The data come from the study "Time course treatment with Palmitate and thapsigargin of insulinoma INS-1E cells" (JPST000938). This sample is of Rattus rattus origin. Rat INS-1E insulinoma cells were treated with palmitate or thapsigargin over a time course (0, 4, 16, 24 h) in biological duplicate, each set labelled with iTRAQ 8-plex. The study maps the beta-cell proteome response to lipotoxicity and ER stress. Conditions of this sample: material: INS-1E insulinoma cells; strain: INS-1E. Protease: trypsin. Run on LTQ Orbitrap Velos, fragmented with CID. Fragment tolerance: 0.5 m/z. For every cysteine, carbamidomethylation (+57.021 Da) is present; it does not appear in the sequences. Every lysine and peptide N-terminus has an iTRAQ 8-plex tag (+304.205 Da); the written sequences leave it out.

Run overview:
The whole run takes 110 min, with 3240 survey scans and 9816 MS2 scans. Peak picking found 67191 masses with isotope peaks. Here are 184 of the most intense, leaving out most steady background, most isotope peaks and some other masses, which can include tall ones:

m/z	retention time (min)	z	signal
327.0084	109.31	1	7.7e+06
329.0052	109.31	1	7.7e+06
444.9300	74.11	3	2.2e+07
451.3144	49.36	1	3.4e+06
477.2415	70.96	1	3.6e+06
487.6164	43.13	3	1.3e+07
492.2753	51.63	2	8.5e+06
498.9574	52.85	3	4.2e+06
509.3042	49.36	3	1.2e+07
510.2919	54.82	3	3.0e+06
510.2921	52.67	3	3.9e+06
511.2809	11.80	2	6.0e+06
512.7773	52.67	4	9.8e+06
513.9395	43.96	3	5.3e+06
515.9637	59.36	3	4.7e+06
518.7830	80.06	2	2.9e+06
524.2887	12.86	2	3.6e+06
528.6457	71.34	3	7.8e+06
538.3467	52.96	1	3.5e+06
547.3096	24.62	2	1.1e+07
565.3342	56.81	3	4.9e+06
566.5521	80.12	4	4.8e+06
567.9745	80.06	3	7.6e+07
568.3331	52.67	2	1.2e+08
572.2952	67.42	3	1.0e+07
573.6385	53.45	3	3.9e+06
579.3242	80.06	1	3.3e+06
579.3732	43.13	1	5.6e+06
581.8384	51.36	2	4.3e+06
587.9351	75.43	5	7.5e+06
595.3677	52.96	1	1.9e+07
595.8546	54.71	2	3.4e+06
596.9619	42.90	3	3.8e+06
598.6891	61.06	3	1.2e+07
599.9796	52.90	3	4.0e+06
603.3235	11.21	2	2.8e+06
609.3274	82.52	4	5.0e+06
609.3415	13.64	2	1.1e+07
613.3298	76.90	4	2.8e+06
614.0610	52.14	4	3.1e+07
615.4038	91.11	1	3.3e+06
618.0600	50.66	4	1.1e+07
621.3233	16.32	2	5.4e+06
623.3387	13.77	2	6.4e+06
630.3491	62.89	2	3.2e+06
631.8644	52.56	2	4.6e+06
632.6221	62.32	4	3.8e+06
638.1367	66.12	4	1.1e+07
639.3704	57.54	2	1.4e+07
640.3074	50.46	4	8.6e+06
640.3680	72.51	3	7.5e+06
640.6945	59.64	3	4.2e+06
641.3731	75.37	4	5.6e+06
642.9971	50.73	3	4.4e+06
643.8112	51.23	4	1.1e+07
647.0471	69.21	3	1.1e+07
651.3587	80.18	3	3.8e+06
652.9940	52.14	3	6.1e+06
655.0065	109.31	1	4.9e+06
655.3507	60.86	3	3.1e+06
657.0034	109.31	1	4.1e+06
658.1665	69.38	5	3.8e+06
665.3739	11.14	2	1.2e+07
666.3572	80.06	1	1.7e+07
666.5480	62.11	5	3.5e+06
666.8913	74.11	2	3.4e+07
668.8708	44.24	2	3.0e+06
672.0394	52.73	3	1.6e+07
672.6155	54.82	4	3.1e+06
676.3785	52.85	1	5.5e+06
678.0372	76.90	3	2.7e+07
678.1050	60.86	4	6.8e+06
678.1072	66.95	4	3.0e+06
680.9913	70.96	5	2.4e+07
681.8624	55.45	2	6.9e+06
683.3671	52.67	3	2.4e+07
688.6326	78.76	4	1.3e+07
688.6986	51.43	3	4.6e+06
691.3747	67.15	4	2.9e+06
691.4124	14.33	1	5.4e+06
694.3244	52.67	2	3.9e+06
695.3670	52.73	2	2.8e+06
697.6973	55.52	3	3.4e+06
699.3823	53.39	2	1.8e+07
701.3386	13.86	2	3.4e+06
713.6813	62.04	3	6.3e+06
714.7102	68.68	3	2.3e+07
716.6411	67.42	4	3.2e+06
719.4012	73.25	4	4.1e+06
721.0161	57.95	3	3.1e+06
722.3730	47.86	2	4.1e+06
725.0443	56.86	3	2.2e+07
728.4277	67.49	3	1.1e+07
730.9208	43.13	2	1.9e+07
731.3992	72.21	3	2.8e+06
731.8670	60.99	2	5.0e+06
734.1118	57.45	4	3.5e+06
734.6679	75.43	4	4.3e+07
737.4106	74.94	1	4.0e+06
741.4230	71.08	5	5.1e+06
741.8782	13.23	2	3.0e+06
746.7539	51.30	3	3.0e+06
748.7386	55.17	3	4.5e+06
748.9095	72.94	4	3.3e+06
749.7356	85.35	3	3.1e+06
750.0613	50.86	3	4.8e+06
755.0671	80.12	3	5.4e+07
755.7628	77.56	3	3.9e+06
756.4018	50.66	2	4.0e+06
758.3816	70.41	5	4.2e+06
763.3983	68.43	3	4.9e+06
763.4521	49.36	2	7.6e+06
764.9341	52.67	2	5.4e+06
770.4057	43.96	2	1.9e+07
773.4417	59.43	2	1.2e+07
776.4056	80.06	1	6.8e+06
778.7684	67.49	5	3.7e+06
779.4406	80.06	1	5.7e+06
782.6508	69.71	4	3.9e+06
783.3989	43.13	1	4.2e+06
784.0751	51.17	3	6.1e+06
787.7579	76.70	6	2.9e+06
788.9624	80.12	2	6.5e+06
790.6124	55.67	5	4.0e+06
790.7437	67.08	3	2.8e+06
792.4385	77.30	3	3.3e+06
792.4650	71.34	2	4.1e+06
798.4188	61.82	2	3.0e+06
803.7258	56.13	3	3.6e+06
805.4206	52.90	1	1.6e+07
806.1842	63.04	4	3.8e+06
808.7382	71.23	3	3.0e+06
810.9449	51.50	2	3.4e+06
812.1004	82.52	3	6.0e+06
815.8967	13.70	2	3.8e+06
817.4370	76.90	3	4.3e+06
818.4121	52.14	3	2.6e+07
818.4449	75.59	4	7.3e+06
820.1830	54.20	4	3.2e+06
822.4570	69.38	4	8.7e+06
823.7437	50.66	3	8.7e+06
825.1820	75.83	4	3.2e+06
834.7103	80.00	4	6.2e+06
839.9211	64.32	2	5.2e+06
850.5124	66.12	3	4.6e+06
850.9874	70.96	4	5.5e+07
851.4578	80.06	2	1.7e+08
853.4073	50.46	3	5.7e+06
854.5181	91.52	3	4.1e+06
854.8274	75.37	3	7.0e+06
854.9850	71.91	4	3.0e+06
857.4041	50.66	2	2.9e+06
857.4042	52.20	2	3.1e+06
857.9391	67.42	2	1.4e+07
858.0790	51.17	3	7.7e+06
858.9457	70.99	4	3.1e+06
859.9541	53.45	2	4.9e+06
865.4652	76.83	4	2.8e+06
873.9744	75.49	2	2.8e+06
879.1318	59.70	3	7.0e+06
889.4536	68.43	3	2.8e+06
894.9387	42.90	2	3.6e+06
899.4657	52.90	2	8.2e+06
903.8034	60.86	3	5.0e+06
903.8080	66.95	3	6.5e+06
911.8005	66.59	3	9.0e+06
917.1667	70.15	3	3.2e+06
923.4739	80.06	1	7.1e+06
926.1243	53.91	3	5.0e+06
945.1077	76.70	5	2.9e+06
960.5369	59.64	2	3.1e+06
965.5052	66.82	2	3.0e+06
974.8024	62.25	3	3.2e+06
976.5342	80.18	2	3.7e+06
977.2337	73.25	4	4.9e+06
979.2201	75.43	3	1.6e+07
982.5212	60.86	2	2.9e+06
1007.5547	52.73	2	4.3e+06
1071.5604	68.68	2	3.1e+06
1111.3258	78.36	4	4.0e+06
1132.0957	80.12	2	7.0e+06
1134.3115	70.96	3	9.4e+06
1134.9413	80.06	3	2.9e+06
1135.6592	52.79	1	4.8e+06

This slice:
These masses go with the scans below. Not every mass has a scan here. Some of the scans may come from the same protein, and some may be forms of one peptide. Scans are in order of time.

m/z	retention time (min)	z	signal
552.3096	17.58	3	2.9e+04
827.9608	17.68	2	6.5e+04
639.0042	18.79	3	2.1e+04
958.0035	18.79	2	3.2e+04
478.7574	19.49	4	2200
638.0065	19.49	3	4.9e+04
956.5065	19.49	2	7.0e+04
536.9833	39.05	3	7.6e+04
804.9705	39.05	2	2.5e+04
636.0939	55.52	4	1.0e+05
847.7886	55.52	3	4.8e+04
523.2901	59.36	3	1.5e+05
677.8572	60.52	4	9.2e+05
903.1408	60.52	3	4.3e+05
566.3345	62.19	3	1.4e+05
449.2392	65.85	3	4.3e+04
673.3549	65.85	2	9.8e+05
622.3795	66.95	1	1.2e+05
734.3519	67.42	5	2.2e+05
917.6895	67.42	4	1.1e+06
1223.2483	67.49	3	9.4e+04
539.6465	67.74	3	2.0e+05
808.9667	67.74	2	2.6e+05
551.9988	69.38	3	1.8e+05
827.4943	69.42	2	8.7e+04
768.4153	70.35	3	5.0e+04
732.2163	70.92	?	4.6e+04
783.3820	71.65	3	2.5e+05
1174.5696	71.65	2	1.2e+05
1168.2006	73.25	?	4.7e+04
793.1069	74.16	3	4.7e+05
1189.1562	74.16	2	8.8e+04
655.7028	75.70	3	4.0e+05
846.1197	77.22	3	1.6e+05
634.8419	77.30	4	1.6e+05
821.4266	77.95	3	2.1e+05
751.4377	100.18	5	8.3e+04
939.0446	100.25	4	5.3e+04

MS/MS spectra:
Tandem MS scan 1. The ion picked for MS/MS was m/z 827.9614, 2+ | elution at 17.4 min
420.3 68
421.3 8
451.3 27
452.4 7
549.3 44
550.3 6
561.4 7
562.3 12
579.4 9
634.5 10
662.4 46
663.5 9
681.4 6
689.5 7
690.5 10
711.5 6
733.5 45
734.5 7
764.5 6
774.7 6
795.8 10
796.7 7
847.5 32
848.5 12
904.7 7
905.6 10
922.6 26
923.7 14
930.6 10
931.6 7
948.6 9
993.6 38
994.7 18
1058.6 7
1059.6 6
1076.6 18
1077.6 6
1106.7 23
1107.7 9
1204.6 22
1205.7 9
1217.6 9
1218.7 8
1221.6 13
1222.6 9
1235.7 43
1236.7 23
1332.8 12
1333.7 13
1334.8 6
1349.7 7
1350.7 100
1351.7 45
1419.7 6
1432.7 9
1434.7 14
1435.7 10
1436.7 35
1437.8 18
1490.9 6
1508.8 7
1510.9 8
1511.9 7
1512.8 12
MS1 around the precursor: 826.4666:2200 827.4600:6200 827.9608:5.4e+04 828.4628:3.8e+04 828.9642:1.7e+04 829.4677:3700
Fragment annotation:
y1: 451.3
y2: 579.4
y5: 922.6
y6: 993.6
y7: 1106.7
y8: 1235.7
b1: 420.3
b2: 549.3
b3: 662.4
b4: 733.5
b5: 847.5
b6: 948.6
b7: 1076.6
b8: 1204.6
y2-H2O: 561.4
y2-NH3: 562.3
y3-H2O: 689.5
y3-NH3: 690.5
y5-H2O: 904.7
y5-NH3: 905.6
y8-H2O: 1217.6
b6-H2O: 930.6
b7-H2O: 1058.6
a3: 634.5
b1 M+1: 421.3
y1 M+1: 452.4
b2 M+1: 550.3
b3 M+1: 663.5
b4 M+1: 734.5
b5 M+1: 848.5
y5 M+1: 923.7
y6 M+1: 994.7
b7 M+1: 1077.6
y7 M+1: 1107.7
b8 M+1: 1205.7
y8 M+1: 1236.7
Sequences that fit:
- DELANTQQK, probability 0.99

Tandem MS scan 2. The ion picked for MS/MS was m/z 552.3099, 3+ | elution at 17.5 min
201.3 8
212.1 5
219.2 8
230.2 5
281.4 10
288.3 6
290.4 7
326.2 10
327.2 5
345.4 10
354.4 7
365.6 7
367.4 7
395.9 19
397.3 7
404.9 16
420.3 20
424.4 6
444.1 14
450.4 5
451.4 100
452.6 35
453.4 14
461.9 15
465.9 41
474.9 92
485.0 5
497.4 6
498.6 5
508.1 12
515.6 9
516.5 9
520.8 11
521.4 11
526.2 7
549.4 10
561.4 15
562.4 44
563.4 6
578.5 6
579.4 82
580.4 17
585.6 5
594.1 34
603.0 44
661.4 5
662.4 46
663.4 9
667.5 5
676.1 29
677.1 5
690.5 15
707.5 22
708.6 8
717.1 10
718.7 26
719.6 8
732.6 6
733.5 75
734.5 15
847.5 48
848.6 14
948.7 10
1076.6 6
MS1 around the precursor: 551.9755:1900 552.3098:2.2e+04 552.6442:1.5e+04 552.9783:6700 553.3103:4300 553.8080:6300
The same neutral mass as scan 1, in a different charge state and at about the same time. Shared peaks include that scan's b2, b3, b4, b5, b6, b7, y1 and y2.
Fragment annotation:
y1: 451.4
y2: 579.4
y2 2+: 290.4
y3: 707.5
y3 2+: 354.4
y4 2+: 404.9
y5 2+: 461.9
y6 2+: 497.4
b1: 420.3
b2: 549.4
b3: 662.4
b4: 733.5
b4 2+: 367.4
b5: 847.5
b5 2+: 424.4
b6: 948.7
b6 2+: 474.9
b7: 1076.6
b8 2+: 603.0
y2-H2O: 561.4
y3-NH3: 690.5
y4-H2O 2+: 395.9
b6-H2O 2+: 465.9
b8-H2O 2+: 594.1
a2: 521.4
y2 M+1: 580.4
b3 M+1: 663.4
y3 M+1: 708.6
b4 M+1: 734.5
b5 M+1: 848.6
Sequences that fit:
- DELANTQQK, probability 0.99

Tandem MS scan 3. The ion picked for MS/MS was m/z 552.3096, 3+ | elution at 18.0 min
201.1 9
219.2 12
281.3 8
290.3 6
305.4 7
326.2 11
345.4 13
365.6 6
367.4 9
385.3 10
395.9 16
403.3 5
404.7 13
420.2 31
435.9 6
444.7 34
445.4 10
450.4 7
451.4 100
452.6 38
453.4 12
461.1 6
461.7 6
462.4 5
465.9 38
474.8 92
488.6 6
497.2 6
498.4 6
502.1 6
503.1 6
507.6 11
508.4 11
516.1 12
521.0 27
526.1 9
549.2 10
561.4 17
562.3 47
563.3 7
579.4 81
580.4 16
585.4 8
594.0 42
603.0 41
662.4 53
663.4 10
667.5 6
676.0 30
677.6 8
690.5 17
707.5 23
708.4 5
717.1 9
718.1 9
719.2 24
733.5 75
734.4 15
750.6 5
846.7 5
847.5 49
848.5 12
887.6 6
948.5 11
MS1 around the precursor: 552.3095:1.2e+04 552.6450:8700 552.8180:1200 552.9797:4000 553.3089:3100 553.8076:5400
The same precursor as scan 2. Shared peaks include that scan's b8 2+, y1, y2, y2 2+, y3, y4 2+, y5 2+ and y6 2+.
Fragment annotation:
y1: 451.4
y2: 579.4
y2 2+: 290.3
y3: 707.5
y4 2+: 404.7
y5 2+: 461.7
y6 2+: 497.2
b1: 420.2
b2: 549.2
b3: 662.4
b4: 733.5
b4 2+: 367.4
b5: 847.5
b6: 948.5
b6 2+: 474.8
b8 2+: 603.0
y2-H2O: 561.4
y3-NH3: 690.5
y4-H2O 2+: 395.9
b6-H2O 2+: 465.9
b8-H2O 2+: 594.0
y2 M+1: 580.4
b3 M+1: 663.4
y3 M+1: 708.4
b4 M+1: 734.4
b5 M+1: 848.5
Sequences that fit:
- DELANTQQK, probability 0.99

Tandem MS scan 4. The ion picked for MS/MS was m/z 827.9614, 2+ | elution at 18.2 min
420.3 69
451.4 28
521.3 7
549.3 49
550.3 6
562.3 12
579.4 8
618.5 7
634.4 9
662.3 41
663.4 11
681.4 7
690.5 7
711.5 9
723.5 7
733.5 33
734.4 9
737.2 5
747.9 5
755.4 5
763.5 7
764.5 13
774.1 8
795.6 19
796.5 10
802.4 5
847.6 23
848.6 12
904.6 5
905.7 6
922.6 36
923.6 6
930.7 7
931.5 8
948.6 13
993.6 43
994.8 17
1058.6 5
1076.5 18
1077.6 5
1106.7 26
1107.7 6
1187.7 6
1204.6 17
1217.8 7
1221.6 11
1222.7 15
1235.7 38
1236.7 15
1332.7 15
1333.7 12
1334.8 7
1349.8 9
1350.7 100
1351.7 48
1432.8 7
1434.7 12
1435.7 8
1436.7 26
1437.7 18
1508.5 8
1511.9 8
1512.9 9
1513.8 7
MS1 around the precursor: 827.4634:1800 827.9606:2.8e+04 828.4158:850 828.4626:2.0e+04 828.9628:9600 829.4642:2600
The same precursor as scan 1. Shared peaks include that scan's b7, b8, y1, y2, y5, y6, y7 and y8.
Fragment annotation:
y1: 451.4
y2: 579.4
y5: 922.6
y6: 993.6
y7: 1106.7
y8: 1235.7
y8 2+: 618.5
b1: 420.3
b2: 549.3
b3: 662.3
b4: 733.5
b5: 847.6
b6: 948.6
b7: 1076.5
b8: 1204.6
y2-NH3: 562.3
y3-NH3: 690.5
y5-H2O: 904.6
b6-NH3: 931.5
b7-H2O: 1058.6
b8-NH3: 1187.7
a2: 521.3
a3: 634.4
b2 M+1: 550.3
b3 M+1: 663.4
b4 M+1: 734.4
b5 M+1: 848.6
y5 M+1: 923.6
y6 M+1: 994.8
b7 M+1: 1077.6
y7 M+1: 1107.7
y8 M+1: 1236.7
Sequences that fit:
- DELANTQQK, probability 0.99

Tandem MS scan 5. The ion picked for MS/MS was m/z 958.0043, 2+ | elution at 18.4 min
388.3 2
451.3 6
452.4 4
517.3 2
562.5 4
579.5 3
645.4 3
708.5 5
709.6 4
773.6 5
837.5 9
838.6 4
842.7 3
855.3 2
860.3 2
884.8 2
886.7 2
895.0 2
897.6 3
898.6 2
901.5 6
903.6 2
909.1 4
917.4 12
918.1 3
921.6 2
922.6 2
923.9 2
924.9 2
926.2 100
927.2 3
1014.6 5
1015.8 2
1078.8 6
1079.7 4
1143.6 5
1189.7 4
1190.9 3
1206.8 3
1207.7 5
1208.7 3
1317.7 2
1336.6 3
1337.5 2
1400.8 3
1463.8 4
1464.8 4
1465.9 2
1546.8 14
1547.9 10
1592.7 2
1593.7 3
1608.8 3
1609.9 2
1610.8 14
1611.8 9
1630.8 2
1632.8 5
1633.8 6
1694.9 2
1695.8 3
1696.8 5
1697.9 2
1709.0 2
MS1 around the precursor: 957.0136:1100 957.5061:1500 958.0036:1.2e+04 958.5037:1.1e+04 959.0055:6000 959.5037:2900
Fragment annotation:
y1: 451.3
y2: 579.5
y3: 708.5
y7: 1206.8
y9: 1463.8
b7: 1207.7
b8: 1336.6
y2-NH3: 562.5
y8-NH3: 1317.7
b4 or y4: 837.5
b7 M+1: 1208.7
b8 M+1: 1337.5
Sequences that fit:
- M[Oxidation]EQQQLEEQK, probability 0.90

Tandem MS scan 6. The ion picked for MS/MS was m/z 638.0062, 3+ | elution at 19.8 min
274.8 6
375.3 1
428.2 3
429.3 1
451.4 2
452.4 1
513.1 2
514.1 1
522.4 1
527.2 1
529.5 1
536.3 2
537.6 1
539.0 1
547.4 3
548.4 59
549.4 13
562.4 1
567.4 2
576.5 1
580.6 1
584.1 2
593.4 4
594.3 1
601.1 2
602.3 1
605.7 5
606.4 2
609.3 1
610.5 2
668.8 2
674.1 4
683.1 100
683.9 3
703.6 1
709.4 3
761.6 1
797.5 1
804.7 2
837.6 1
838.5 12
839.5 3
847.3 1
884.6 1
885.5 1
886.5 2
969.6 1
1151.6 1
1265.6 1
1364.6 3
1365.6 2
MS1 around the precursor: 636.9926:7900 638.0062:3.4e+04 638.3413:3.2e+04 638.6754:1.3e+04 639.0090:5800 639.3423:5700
Fragment annotation:
y1: 451.4
y2: 548.4
y2 2+: 274.8
b4: 709.4
b5: 838.5
b8: 1151.6
b9: 1265.6
b10: 1364.6
b10 2+: 683.1
y8-H2O 2+: 593.4
b10-H2O 2+: 674.1
y2 M+1: 549.4
b5 M+1: 839.5
b10 M+1: 1365.6
Sequences that fit:
- SSTEEPSENVPK, probability 0.99

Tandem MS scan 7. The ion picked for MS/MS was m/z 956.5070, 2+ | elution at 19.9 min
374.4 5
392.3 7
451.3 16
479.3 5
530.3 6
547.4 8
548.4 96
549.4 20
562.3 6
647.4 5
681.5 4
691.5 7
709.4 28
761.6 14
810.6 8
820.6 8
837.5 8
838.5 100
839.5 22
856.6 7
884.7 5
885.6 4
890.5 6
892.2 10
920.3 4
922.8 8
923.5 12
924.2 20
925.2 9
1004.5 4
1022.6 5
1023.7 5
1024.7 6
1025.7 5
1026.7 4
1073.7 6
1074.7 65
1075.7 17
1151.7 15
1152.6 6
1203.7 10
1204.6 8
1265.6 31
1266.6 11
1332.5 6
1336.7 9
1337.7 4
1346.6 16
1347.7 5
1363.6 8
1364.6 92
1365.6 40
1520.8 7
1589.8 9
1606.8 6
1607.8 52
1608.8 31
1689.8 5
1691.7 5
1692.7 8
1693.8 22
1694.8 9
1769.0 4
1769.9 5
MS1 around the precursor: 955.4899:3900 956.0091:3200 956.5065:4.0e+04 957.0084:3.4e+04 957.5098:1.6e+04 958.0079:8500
The same neutral mass as scan 6, in a different charge state and at about the same time. Recurring here: that scan's b4, b5, b8, b9, b10 and y2.
Fragment annotation:
y2: 548.4
y3: 647.4
y4: 761.6
y5: 890.5
y7: 1074.7
y8: 1203.7
y11: 1520.8
b1: 392.3
b2: 479.3
b4: 709.4
b5: 838.5
b7: 1022.6
b8: 1151.7
b9: 1265.6
b10: 1364.6
y2-H2O: 530.3
b3-H2O: 562.3
b4-H2O: 691.5
b5-H2O: 820.6
b7-H2O: 1004.5
b10-H2O: 1346.6
a4: 681.5
a5: 810.6
a10: 1336.7
y1 or a2: 451.3
y2 M+1: 549.4
b5 M+1: 839.5
y7 M+1: 1075.7
b8 M+1: 1152.6
y8 M+1: 1204.6
b9 M+1: 1266.6
b10 M+1: 1365.6
Sequences that fit:
- SSTEEPSENVPK, probability 0.99

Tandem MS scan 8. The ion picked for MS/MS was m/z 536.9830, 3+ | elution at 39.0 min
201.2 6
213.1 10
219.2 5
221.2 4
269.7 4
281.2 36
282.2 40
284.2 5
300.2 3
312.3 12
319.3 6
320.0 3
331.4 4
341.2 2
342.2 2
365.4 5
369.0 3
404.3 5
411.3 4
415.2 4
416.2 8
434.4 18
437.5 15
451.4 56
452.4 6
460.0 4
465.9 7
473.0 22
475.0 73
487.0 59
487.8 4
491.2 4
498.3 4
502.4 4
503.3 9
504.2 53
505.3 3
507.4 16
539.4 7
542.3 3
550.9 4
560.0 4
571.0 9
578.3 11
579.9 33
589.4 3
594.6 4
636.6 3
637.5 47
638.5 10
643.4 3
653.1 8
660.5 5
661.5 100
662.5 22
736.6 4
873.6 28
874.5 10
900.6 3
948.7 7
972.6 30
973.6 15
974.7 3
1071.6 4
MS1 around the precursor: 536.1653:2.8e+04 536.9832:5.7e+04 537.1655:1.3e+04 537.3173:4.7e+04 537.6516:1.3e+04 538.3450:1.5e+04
Fragment annotation:
y1: 451.4
y2 2+: 269.7
y3: 637.5
y3 2+: 319.3
y4: 736.6
y4 2+: 369.0
y6: 948.7
y6 2+: 475.0
b1: 434.4
b3: 661.5
b5: 873.6
b5 2+: 437.5
b6: 972.6
b6 2+: 487.0
b7: 1071.6
b8 2+: 579.9
b8-H2O 2+: 571.0
y1 M+1: 452.4
y3 M+1: 638.5
b3 M+1: 662.5
b5 M+1: 874.5
b6 M+1: 973.6
Sequences that fit:
- EVQPDVVSK, probability 0.99

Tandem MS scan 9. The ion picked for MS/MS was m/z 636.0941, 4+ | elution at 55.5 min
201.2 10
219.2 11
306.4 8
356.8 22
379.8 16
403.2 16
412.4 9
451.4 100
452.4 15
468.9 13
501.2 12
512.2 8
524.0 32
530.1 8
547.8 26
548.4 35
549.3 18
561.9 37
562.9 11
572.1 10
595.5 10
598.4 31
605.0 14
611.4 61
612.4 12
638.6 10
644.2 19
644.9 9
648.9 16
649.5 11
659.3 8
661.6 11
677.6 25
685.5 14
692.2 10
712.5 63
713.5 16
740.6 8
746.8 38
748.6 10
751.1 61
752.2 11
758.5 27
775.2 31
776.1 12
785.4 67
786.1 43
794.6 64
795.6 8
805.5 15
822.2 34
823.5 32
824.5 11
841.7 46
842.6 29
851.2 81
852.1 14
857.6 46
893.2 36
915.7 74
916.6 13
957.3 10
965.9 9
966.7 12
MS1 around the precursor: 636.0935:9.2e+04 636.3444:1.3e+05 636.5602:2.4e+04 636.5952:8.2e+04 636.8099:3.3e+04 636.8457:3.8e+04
Fragment annotation:
y1: 451.4
y2: 611.4
y2 2+: 306.4
y3: 712.5
y3 2+: 356.8
y4: 841.7
b7 2+: 677.6
b8 2+: 751.1
b9 2+: 794.6
b10 2+: 851.2
b11 2+: 915.7
b12 2+: 965.9
b12-H2O 2+: 957.3
y1 M+1: 452.4
y2 M+1: 612.4
y3 M+1: 713.5
y4 M+1: 842.6
Sequences that fit:
- EDIKSDGFSIETCK, probability 0.99

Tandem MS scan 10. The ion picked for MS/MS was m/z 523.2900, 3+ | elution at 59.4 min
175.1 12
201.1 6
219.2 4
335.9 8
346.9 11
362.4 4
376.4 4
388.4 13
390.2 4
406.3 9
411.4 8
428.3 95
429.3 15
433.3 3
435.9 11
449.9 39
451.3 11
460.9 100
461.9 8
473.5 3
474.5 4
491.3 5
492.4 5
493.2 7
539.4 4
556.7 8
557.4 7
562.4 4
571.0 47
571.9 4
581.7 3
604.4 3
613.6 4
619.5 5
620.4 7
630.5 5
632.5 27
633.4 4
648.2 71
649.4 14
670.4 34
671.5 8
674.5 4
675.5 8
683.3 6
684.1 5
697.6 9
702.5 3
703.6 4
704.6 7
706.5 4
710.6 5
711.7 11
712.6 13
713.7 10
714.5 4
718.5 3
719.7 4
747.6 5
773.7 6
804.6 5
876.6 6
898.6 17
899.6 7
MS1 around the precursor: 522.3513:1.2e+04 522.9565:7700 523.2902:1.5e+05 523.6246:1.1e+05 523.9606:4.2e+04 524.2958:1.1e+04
Fragment annotation: nothing assigned
Sequences that fit: not identified

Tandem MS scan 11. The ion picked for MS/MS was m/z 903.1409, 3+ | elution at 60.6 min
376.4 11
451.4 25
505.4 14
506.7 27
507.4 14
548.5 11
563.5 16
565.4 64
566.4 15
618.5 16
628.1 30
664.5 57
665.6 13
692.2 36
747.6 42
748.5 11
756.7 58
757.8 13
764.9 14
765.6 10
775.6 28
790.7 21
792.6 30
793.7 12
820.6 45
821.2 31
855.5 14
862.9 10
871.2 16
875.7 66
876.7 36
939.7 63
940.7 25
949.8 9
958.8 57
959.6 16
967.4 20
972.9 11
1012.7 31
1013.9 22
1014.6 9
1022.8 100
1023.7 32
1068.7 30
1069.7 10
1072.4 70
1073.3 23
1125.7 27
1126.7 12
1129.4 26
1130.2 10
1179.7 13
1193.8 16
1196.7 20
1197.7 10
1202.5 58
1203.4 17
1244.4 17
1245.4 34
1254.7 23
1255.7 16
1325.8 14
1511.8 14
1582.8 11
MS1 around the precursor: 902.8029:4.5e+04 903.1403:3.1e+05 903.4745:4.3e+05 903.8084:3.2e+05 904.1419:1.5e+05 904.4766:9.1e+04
Fragment annotation:
y1: 451.4
y2: 565.4
y3: 664.5
y4: 792.6
y5: 939.7
y6: 1068.7
y7: 1196.7
y8: 1325.8
y10: 1582.8
b1: 376.4
b2: 505.4
b3: 618.5
b4: 747.6
b5: 875.7
b6: 1012.7
b7: 1125.7
b7 2+: 563.5
b8: 1254.7
b8 2+: 628.1
b9 2+: 692.2
b10: 1511.8
b10 2+: 756.7
b11 2+: 820.6
b13 2+: 958.8
b14 2+: 1022.8
b15 2+: 1072.4
b16 2+: 1129.4
y2-NH3: 548.5
y4-NH3: 775.6
y7-NH3: 1179.7
b13-H2O 2+: 949.8
y2 M+1: 566.4
y3 M+1: 665.6
b4 M+1: 748.5
y4 M+1: 793.7
b5 M+1: 876.7
y5 M+1: 940.7
y6 M+1: 1069.7
b7 M+1: 1126.7
y7 M+1: 1197.7
b8 M+1: 1255.7
Sequences that fit:
- AELEQHLEQEQEFQVNK, probability 0.99

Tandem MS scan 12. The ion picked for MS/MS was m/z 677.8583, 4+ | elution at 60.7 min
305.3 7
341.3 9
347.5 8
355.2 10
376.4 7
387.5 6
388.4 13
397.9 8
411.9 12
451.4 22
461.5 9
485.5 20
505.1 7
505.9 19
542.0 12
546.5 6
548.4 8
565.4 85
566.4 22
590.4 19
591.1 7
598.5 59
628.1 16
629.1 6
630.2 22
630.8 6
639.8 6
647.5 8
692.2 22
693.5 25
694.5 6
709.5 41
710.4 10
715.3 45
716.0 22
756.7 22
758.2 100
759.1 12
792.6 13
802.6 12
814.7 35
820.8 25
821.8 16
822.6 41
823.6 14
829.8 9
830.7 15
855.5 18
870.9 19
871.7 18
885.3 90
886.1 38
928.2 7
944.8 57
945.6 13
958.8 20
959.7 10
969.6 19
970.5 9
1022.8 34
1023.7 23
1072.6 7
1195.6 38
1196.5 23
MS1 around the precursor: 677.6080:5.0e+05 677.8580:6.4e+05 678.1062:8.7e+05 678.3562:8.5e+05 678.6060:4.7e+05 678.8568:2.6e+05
Fragment annotation:
y1: 451.4
y2: 565.4
y4: 792.6
b1: 376.4
b8 2+: 628.1
b9 2+: 692.2
b10 2+: 756.7
b11 2+: 820.8
b12 2+: 885.3
b13 2+: 958.8
b14 2+: 1022.8
y2-NH3: 548.4
y3-NH3: 647.5
a3: 590.4
y2 M+1: 566.4
Sequences that fit:
- AELEQHLEQEQEFQVNK at M+1, probability 0.75
- AELEQ[Deamidated]HLEQEQEFQVNK, probability 0.10
- AELEQHLEQ[Deamidated]EQEFQVNK, probability 0.10
Deamidation and a 13C precursor both add about 1 Da.

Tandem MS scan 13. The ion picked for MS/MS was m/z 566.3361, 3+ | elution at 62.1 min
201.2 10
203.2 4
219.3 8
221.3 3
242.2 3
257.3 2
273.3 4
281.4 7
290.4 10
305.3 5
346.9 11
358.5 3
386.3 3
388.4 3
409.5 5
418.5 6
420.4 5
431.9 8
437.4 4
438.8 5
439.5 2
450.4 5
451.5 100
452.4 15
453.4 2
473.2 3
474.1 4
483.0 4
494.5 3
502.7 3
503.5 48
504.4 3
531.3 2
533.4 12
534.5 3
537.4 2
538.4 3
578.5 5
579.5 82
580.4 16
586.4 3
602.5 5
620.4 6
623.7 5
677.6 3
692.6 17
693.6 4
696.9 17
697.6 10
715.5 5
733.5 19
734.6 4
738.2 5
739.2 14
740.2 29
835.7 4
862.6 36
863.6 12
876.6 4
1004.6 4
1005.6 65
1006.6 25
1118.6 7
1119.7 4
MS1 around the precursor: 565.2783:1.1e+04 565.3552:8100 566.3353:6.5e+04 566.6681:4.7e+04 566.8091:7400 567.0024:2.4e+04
Fragment annotation:
y1: 451.5
y2: 579.5
y2 2+: 290.4
y3: 692.6
y3 2+: 346.9
y5: 876.6
y5 2+: 438.8
b2: 578.5
b6: 1005.6
b6 2+: 503.5
b7: 1118.6
a1: 437.4
y1 M+1: 452.4
y2 M+1: 580.4
y3 M+1: 693.6
b6 M+1: 1006.6
Sequences that fit:
- CLRSPSIQK, probability 0.65
- other, probability 0.35

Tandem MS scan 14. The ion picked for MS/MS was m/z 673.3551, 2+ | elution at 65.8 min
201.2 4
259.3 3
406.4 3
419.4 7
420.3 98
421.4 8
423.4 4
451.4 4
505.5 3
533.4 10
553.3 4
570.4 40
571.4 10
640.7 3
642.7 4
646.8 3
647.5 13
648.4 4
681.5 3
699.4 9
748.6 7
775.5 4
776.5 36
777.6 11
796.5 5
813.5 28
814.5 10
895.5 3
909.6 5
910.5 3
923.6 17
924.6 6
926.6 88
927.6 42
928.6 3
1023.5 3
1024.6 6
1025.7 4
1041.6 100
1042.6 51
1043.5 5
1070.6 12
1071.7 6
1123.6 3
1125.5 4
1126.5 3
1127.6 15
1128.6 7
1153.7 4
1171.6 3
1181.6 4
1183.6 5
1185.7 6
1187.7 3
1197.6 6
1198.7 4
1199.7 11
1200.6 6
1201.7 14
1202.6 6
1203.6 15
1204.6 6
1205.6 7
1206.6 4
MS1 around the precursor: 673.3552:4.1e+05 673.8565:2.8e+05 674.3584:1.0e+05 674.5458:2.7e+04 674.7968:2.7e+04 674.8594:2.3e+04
Fragment annotation:
y3: 423.4
y4: 570.4
y5: 699.4
y6: 813.5
y7: 926.6
b1: 420.3
b2: 533.4
b3: 647.5
b4: 776.5
b5: 923.6
b6: 1070.6
b7: 1171.6
y2-NH3: 259.3
y3-NH3: 406.4
y4-NH3: 553.3
y5-H2O: 681.5
y6-NH3: 796.5
y7-NH3: 909.6
b7-H2O: 1153.7
a2: 505.5
a5: 895.5
b1 M+1: 421.4
y4 M+1: 571.4
b3 M+1: 648.4
b4 M+1: 777.6
y6 M+1: 814.5
y7-NH3 M+1: 910.5
b5 M+1: 924.6
y7 M+1: 927.6
b6 M+1: 1071.7
Sequences that fit:
- DINEFFTR, probability 0.99

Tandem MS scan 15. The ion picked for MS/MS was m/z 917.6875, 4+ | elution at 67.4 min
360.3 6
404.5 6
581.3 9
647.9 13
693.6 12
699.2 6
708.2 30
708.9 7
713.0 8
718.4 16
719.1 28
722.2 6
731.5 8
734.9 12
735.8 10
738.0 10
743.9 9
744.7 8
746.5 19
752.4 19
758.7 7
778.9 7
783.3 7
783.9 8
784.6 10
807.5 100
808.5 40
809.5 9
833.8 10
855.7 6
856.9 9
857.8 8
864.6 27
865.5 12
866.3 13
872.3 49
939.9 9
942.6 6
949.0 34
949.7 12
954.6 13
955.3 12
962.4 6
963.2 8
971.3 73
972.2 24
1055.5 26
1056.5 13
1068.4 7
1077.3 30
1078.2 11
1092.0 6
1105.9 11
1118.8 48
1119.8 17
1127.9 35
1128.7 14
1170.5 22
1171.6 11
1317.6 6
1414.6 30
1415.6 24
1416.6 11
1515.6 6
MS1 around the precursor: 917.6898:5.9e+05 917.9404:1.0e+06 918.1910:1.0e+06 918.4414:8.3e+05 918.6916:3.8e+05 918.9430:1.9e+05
Fragment annotation:
y4: 581.3
y6: 807.5
y6 2+: 404.5
y8: 1055.5
y9: 1170.5
y10: 1317.6
y11: 1414.6
y11 2+: 708.2
y12: 1515.6
y12 2+: 758.7
y14 2+: 864.6
b6: 731.5
b11 2+: 693.6
b12 2+: 743.9
b14 2+: 856.9
b16 2+: 971.3
b16 3+: 647.9
b18 2+: 1077.3
b18 3+: 718.4
b19 2+: 1127.9
b19 3+: 752.4
b20 3+: 784.6
b21 3+: 833.8
b24 3+: 954.6
b19-H2O 2+: 1118.8
a8: 949.7
y6 M+1: 808.5
y8 M+1: 1056.5
y9 M+1: 1171.6
y11 M+1: 1415.6
Sequences that fit:
- GAGGALFVHRDTPENNPDTPFDFTPENYER, probability 0.90

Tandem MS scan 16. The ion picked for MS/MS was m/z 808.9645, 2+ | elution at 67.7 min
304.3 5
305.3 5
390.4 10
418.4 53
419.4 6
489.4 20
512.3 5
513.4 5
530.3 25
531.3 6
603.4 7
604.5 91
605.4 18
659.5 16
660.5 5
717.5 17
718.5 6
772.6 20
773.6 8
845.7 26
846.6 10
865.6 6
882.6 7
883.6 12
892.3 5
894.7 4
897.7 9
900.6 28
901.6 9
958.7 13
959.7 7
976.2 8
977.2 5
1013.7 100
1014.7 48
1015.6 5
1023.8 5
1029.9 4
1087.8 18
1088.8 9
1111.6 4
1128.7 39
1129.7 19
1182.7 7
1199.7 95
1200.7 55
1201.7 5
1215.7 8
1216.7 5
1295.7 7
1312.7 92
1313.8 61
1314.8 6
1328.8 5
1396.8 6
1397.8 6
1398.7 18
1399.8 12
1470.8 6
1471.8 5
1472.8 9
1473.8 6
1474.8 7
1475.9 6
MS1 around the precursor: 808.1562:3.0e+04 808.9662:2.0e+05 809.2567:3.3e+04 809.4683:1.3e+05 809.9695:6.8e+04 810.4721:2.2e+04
Fragment annotation:
y4: 530.3
y5: 659.5
y6: 772.6
y7: 900.6
y8: 1013.7
y9: 1128.7
y10: 1199.7
b1: 418.4
b2: 489.4
b3: 604.5
b4: 717.5
b5: 845.7
b6: 958.7
b7: 1087.8
b8: 1215.7
b9: 1328.8
y4-H2O: 512.3
y7-H2O: 882.6
y7-NH3: 883.6
y9-NH3: 1111.6
y10-NH3: 1182.7
a1: 390.4
b1 M+1: 419.4
y4 M+1: 531.3
b3 M+1: 605.4
y5 M+1: 660.5
b4 M+1: 718.5
y6 M+1: 773.6
b5 M+1: 846.6
y7 M+1: 901.6
b6 M+1: 959.7
y8 M+1: 1014.7
b7 M+1: 1088.8
y9 M+1: 1129.7
y10 M+1: 1200.7
b8 M+1: 1216.7
Sequences that fit:
- LADIQIEQLNR, probability 0.99

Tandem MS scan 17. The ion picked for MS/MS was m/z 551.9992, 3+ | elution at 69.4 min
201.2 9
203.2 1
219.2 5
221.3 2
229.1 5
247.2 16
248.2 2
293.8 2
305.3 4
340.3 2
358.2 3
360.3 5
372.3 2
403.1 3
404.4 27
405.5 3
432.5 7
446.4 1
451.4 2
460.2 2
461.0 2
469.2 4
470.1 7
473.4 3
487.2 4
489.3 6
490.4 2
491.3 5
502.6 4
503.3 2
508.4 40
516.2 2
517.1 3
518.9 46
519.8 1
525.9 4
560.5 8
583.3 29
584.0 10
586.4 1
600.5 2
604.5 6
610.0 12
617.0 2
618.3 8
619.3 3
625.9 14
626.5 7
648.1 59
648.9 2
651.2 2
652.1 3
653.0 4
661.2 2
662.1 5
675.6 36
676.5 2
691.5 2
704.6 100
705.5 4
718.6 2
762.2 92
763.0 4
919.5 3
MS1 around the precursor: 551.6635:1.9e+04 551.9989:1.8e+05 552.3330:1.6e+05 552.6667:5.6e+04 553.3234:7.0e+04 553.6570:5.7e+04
Fragment annotation:
y2: 247.2
y3: 360.3
y4: 489.3
y5: 618.3
y6 2+: 525.9
y8 2+: 625.9
b1: 404.4
b2: 491.3
b3: 604.5
b4 2+: 518.9
b5 2+: 583.3
b6 2+: 648.1
b7 2+: 704.6
b8 2+: 762.2
y2-H2O: 229.1
b2-H2O: 473.4
b1 M+1: 405.5
y4 M+1: 490.4
y5 M+1: 619.3
Sequences that fit:
- VSIKEELDI, probability 0.99

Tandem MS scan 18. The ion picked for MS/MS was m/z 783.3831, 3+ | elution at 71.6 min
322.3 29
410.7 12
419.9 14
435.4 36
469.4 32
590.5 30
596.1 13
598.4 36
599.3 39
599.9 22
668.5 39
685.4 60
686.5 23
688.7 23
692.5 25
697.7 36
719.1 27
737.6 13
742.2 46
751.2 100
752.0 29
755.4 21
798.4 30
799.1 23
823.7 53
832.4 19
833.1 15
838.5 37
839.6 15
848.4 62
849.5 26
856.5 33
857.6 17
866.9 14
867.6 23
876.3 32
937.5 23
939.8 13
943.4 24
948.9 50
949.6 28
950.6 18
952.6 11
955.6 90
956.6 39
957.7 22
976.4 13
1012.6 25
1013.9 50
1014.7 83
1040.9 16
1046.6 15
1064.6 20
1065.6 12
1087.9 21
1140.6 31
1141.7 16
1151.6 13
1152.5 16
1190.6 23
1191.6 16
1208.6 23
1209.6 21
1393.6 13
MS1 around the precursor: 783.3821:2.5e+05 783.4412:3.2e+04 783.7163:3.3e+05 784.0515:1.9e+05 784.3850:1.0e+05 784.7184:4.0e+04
Fragment annotation:
y2: 322.3
y3: 435.4
y4: 598.4
y5: 685.4
y6: 848.4
y7: 949.6
y8: 1064.6
y9: 1151.6
y10: 1208.6
y12: 1393.6
y12 2+: 697.7
b3: 668.5
b4: 755.4
b5: 856.5
b6: 955.6
b7: 1012.6
b8: 1140.6
b9 2+: 599.3
b12 2+: 751.2
b14 2+: 876.3
b16 2+: 1013.9
b17 2+: 1087.9
y8-H2O: 1046.6
b5-H2O: 838.5
b6-H2O: 937.5
b9-H2O 2+: 590.5
b12-H2O 2+: 742.2
b13-H2O 2+: 823.7
y5 M+1: 686.5
b5-H2O M+1: 839.6
y6 M+1: 849.5
b5 M+1: 857.6
y7 M+1: 950.6
b6 M+1: 956.6
y8 M+1: 1065.6
b8 M+1: 1141.7
y10 M+1: 1209.6
Sequences that fit:
- SFESTVGQGSDTYSYIFR, probability 0.99

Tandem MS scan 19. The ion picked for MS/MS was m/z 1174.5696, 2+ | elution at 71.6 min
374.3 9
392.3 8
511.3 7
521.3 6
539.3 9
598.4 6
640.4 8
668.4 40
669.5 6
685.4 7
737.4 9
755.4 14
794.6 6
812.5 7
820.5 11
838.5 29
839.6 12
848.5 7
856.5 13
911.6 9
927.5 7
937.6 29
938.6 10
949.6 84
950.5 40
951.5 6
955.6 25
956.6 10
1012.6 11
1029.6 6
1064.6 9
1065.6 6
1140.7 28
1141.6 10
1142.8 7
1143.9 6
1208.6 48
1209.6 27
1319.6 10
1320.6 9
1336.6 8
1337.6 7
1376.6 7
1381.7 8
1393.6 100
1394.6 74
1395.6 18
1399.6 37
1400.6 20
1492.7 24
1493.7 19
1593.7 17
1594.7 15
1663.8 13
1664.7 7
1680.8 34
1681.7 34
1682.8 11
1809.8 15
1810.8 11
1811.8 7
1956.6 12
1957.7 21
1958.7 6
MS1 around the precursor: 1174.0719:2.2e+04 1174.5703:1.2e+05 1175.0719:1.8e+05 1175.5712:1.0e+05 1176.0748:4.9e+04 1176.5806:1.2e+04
Same neutral mass as scan 18, in a different charge state and at about the same time. Shared peaks include scan 18's b8, y4, y5, y6, y7, y8, y10 and y12.
Fragment annotation:
y4: 598.4
y5: 685.4
y6: 848.5
y7: 949.6
y8: 1064.6
y10: 1208.6
y11: 1336.6
y12: 1393.6
y13: 1492.7
y14: 1593.7
y15: 1680.8
y16: 1809.8
b1: 392.3
b2: 539.3
b3: 668.4
b4: 755.4
b5: 856.5
b6: 955.6
b7: 1012.6
b8: 1140.7
b11: 1399.6
b13: 1663.8
y11-NH3: 1319.6
y12-NH3: 1376.6
b2-H2O: 521.3
b4-H2O: 737.4
b5-H2O: 838.5
b6-H2O: 937.6
b11-H2O: 1381.7
a2: 511.3
a3: 640.4
a6: 927.5
b3 M+1: 669.5
b5-H2O M+1: 839.6
b6-H2O M+1: 938.6
y7 M+1: 950.5
b6 M+1: 956.6
y8 M+1: 1065.6
b8 M+1: 1141.6
y10 M+1: 1209.6
y11-NH3 M+1: 1320.6
y11 M+1: 1337.6
y12 M+1: 1394.6
b11 M+1: 1400.6
y13 M+1: 1493.7
y14 M+1: 1594.7
b13 M+1: 1664.7
y15 M+1: 1681.7
y16 M+1: 1810.8
Sequences that fit:
- SFESTVGQGSDTYSYIFR, probability 0.99

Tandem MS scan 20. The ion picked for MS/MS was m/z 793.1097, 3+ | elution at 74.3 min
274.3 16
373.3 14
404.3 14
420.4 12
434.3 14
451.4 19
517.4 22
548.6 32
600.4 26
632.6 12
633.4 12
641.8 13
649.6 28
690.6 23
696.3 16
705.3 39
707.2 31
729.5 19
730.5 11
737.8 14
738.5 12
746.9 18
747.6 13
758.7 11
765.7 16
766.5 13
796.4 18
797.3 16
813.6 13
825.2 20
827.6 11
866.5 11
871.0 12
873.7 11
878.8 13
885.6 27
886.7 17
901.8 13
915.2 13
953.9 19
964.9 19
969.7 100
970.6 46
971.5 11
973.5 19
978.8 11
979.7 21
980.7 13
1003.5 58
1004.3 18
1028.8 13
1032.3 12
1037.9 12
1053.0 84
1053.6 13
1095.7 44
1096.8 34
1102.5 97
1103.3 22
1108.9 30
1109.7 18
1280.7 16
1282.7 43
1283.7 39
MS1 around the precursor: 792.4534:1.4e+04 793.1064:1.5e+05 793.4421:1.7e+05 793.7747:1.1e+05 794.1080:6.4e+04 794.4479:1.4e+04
Fragment annotation:
y2: 274.3
y3: 373.3
y5: 600.4
y6: 729.5
y8: 885.6
y10: 1095.7
y10 2+: 548.6
y13 2+: 705.3
b1: 404.3
b2: 517.4
b4: 765.7
b6: 969.7
b9: 1282.7
b9 2+: 641.8
b10 2+: 690.6
b11 2+: 746.9
b12 2+: 796.4
b13 2+: 825.2
b15 2+: 953.9
b16 2+: 1003.5
b17 2+: 1053.0
b18 2+: 1102.5
y6 M+1: 730.5
y8 M+1: 886.7
b6 M+1: 970.6
y10 M+1: 1096.8
b9 M+1: 1283.7
Sequences that fit:
- VIFTGM[Oxidation]PTDPLVGEQVVVR, probability 0.99

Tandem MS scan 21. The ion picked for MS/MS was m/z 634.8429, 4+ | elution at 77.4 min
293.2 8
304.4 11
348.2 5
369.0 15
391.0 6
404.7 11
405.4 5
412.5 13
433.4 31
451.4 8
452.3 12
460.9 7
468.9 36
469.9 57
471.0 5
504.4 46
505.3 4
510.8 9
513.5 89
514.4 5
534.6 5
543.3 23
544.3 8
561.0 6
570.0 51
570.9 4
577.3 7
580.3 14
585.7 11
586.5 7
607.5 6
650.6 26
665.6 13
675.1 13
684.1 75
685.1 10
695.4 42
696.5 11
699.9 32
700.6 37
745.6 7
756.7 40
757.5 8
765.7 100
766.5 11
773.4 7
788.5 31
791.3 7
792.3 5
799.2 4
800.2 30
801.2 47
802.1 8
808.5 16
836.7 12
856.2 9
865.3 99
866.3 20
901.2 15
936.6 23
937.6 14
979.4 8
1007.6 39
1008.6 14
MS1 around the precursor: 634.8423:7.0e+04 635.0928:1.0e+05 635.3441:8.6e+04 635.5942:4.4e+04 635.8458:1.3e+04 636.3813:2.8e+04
Fragment annotation:
y2: 607.5
y2 2+: 304.4
y3 2+: 369.0
y4 2+: 412.5
y5 2+: 469.9
y6 2+: 513.5
y7 2+: 570.0
y9 2+: 684.1
y10 2+: 765.7
y10 3+: 510.8
y11 2+: 801.2
y12 2+: 836.7
y13 2+: 865.3
b1: 452.3
b2: 580.3
b3: 695.4
b4: 808.5
b6: 936.6
b7: 1007.6
b9 2+: 650.6
b10 2+: 699.9
b11 2+: 756.7
b12 2+: 800.2
b14 2+: 901.2
y9-H2O 2+: 675.1
y13-H2O 2+: 856.2
b3 M+1: 696.5
b6 M+1: 937.6
Sequences that fit:
- FQDLGAAYEVLSDSEKR, probability 0.99

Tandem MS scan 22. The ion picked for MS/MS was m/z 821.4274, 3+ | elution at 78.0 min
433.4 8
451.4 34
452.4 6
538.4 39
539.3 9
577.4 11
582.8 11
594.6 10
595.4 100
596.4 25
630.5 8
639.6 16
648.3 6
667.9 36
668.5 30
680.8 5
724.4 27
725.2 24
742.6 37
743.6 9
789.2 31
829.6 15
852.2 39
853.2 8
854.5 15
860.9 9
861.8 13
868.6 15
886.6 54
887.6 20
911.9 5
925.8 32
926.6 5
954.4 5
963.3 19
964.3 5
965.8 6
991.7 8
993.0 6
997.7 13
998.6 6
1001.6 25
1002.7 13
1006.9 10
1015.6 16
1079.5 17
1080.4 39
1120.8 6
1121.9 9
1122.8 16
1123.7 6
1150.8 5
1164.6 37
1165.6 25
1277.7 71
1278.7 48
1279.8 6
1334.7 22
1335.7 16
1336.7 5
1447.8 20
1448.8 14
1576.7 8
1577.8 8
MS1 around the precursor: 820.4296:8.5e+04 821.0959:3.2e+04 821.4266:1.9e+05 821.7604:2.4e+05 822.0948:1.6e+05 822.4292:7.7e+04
Fragment annotation:
y1: 451.4
y2: 538.4
y3: 595.4
y4: 742.6
y5: 829.6
y6: 886.6
y7: 1015.6
b4: 854.5
b5: 1001.6
b6: 1164.6
b6 2+: 582.8
b7: 1277.7
b7 2+: 639.6
b8: 1334.7
b8 2+: 667.9
b9: 1447.8
b9 2+: 724.4
b10: 1576.7
b10 2+: 789.2
b14 2+: 963.3
y3-H2O: 577.4
y6-H2O: 868.6
b12-H2O 2+: 852.2
b1 or y1-H2O: 433.4
y1 M+1: 452.4
y2 M+1: 539.3
y4 M+1: 743.6
y6 M+1: 887.6
b5 M+1: 1002.7
b6 M+1: 1165.6
b7 M+1: 1278.7
b8 M+1: 1335.7
b9 M+1: 1448.8
b10 M+1: 1577.8
Sequences that fit:
- QYEEFYIGLEGSFGSK, probability 0.99

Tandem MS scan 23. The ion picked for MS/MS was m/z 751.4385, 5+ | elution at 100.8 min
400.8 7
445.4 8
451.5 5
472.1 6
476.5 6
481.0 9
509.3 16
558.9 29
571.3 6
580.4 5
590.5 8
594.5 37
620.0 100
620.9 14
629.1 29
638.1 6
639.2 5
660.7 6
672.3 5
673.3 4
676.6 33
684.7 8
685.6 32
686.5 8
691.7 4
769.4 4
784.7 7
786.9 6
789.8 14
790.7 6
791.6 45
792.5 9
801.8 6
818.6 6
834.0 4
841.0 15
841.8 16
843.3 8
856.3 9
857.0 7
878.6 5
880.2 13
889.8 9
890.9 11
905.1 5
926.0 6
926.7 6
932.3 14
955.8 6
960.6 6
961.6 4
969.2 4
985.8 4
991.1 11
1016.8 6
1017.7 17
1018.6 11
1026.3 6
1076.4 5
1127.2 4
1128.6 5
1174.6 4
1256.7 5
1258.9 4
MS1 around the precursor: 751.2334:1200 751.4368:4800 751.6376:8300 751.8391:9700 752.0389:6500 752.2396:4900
Fragment annotation:
y1: 451.5
y2: 580.4
y5 2+: 620.0
y6 2+: 676.6
y8 2+: 791.6
y9 2+: 841.0
y10 2+: 890.9
y15 2+: 1127.2
y16 3+: 789.8
y18 3+: 856.3
y19 3+: 880.2
y21 3+: 932.3
b3: 590.5
b5: 818.6
b7: 960.6
b7 2+: 481.0
b8: 1017.7
b8 2+: 509.3
b9 2+: 558.9
b10 2+: 594.5
b11-H2O: 1256.7
b4-H2O or b12-H2O 2+: 685.6
b7 M+1: 961.6
b8 M+1: 1018.6
Sequences that fit:
- TALLDAAGVASLLTTAEAVVTEIPKEEK, probability 0.99

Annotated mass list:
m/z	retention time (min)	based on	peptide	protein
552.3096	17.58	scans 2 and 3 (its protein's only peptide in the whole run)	DELANTQQK	Klc1 (rests on one peptide)
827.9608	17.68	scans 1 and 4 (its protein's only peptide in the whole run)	DELANTQQK	Klc1 (rests on one peptide)
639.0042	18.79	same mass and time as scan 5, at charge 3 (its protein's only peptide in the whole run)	M[Oxidation]EQQQLEEQK	Hells (rests on one peptide)
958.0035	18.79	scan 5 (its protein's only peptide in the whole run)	M[Oxidation]EQQQLEEQK	Hells (rests on one peptide)
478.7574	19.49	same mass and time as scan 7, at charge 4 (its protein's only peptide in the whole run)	SSTEEPSENVPK	Chm (rests on one peptide)
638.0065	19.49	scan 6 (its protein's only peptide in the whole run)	SSTEEPSENVPK	Chm (rests on one peptide)
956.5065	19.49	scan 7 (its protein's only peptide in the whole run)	SSTEEPSENVPK	Chm (rests on one peptide)
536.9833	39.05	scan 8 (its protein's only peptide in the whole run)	EVQPDVVSK	Lias (rests on one peptide)
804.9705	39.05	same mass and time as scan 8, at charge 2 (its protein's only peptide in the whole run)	EVQPDVVSK	Lias (rests on one peptide)
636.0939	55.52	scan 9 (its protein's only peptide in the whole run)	EDIKSDGFSIETCK	Capn2 (rests on one peptide)
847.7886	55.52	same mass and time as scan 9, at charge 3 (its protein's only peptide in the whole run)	EDIKSDGFSIETCK	Capn2 (rests on one peptide)
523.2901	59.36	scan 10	not assigned	-
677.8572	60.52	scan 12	AELEQHLEQEQEFQVNK at M+1 (uncertain)	Ccdc6
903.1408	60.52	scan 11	AELEQHLEQEQEFQVNK	Ccdc6
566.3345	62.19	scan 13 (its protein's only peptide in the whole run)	CLRSPSIQK (uncertain)	Spon1, if the peptide is right (rests on one peptide)
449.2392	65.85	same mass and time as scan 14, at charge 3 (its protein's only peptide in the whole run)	DINEFFTR	Qsox1 (rests on one peptide)
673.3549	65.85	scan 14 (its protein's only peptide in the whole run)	DINEFFTR	Qsox1 (rests on one peptide)
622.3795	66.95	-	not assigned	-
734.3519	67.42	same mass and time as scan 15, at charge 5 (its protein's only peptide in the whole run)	GAGGALFVHRDTPENNPDTPFDFTPENYER	Ndufv2 (rests on one peptide)
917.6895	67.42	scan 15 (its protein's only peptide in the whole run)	GAGGALFVHRDTPENNPDTPFDFTPENYER	Ndufv2 (rests on one peptide)
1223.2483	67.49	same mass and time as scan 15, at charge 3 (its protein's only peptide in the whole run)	GAGGALFVHRDTPENNPDTPFDFTPENYER	Ndufv2 (rests on one peptide)
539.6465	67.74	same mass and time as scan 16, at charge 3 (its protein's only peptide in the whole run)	LADIQIEQLNR	Pfdn1 (rests on one peptide)
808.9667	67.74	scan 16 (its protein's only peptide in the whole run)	LADIQIEQLNR	Pfdn1 (rests on one peptide)
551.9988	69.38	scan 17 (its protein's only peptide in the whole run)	VSIKEELDI	Trim35 (rests on one peptide)
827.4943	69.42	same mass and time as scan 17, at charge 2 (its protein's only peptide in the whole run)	VSIKEELDI	Trim35 (rests on one peptide)
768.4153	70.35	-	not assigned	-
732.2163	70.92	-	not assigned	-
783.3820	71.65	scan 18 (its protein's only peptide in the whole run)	SFESTVGQGSDTYSYIFR	M6pr (rests on one peptide)
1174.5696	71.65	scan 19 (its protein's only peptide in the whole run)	SFESTVGQGSDTYSYIFR	M6pr (rests on one peptide)
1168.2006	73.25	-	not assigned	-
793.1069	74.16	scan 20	VIFTGM[Oxidation]PTDPLVGEQVVVR	Sbf1
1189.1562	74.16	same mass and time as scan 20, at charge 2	VIFTGM[Oxidation]PTDPLVGEQVVVR	Sbf1
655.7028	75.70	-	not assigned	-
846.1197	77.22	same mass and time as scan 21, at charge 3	FQDLGAAYEVLSDSEKR	Dnajb11
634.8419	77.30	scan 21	FQDLGAAYEVLSDSEKR	Dnajb11
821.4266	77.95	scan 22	QYEEFYIGLEGSFGSK	Mcm3
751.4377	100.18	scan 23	TALLDAAGVASLLTTAEAVVTEIPKEEK	Hspd1
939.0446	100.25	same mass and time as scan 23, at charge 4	TALLDAAGVASLLTTAEAVVTEIPKEEK	Hspd1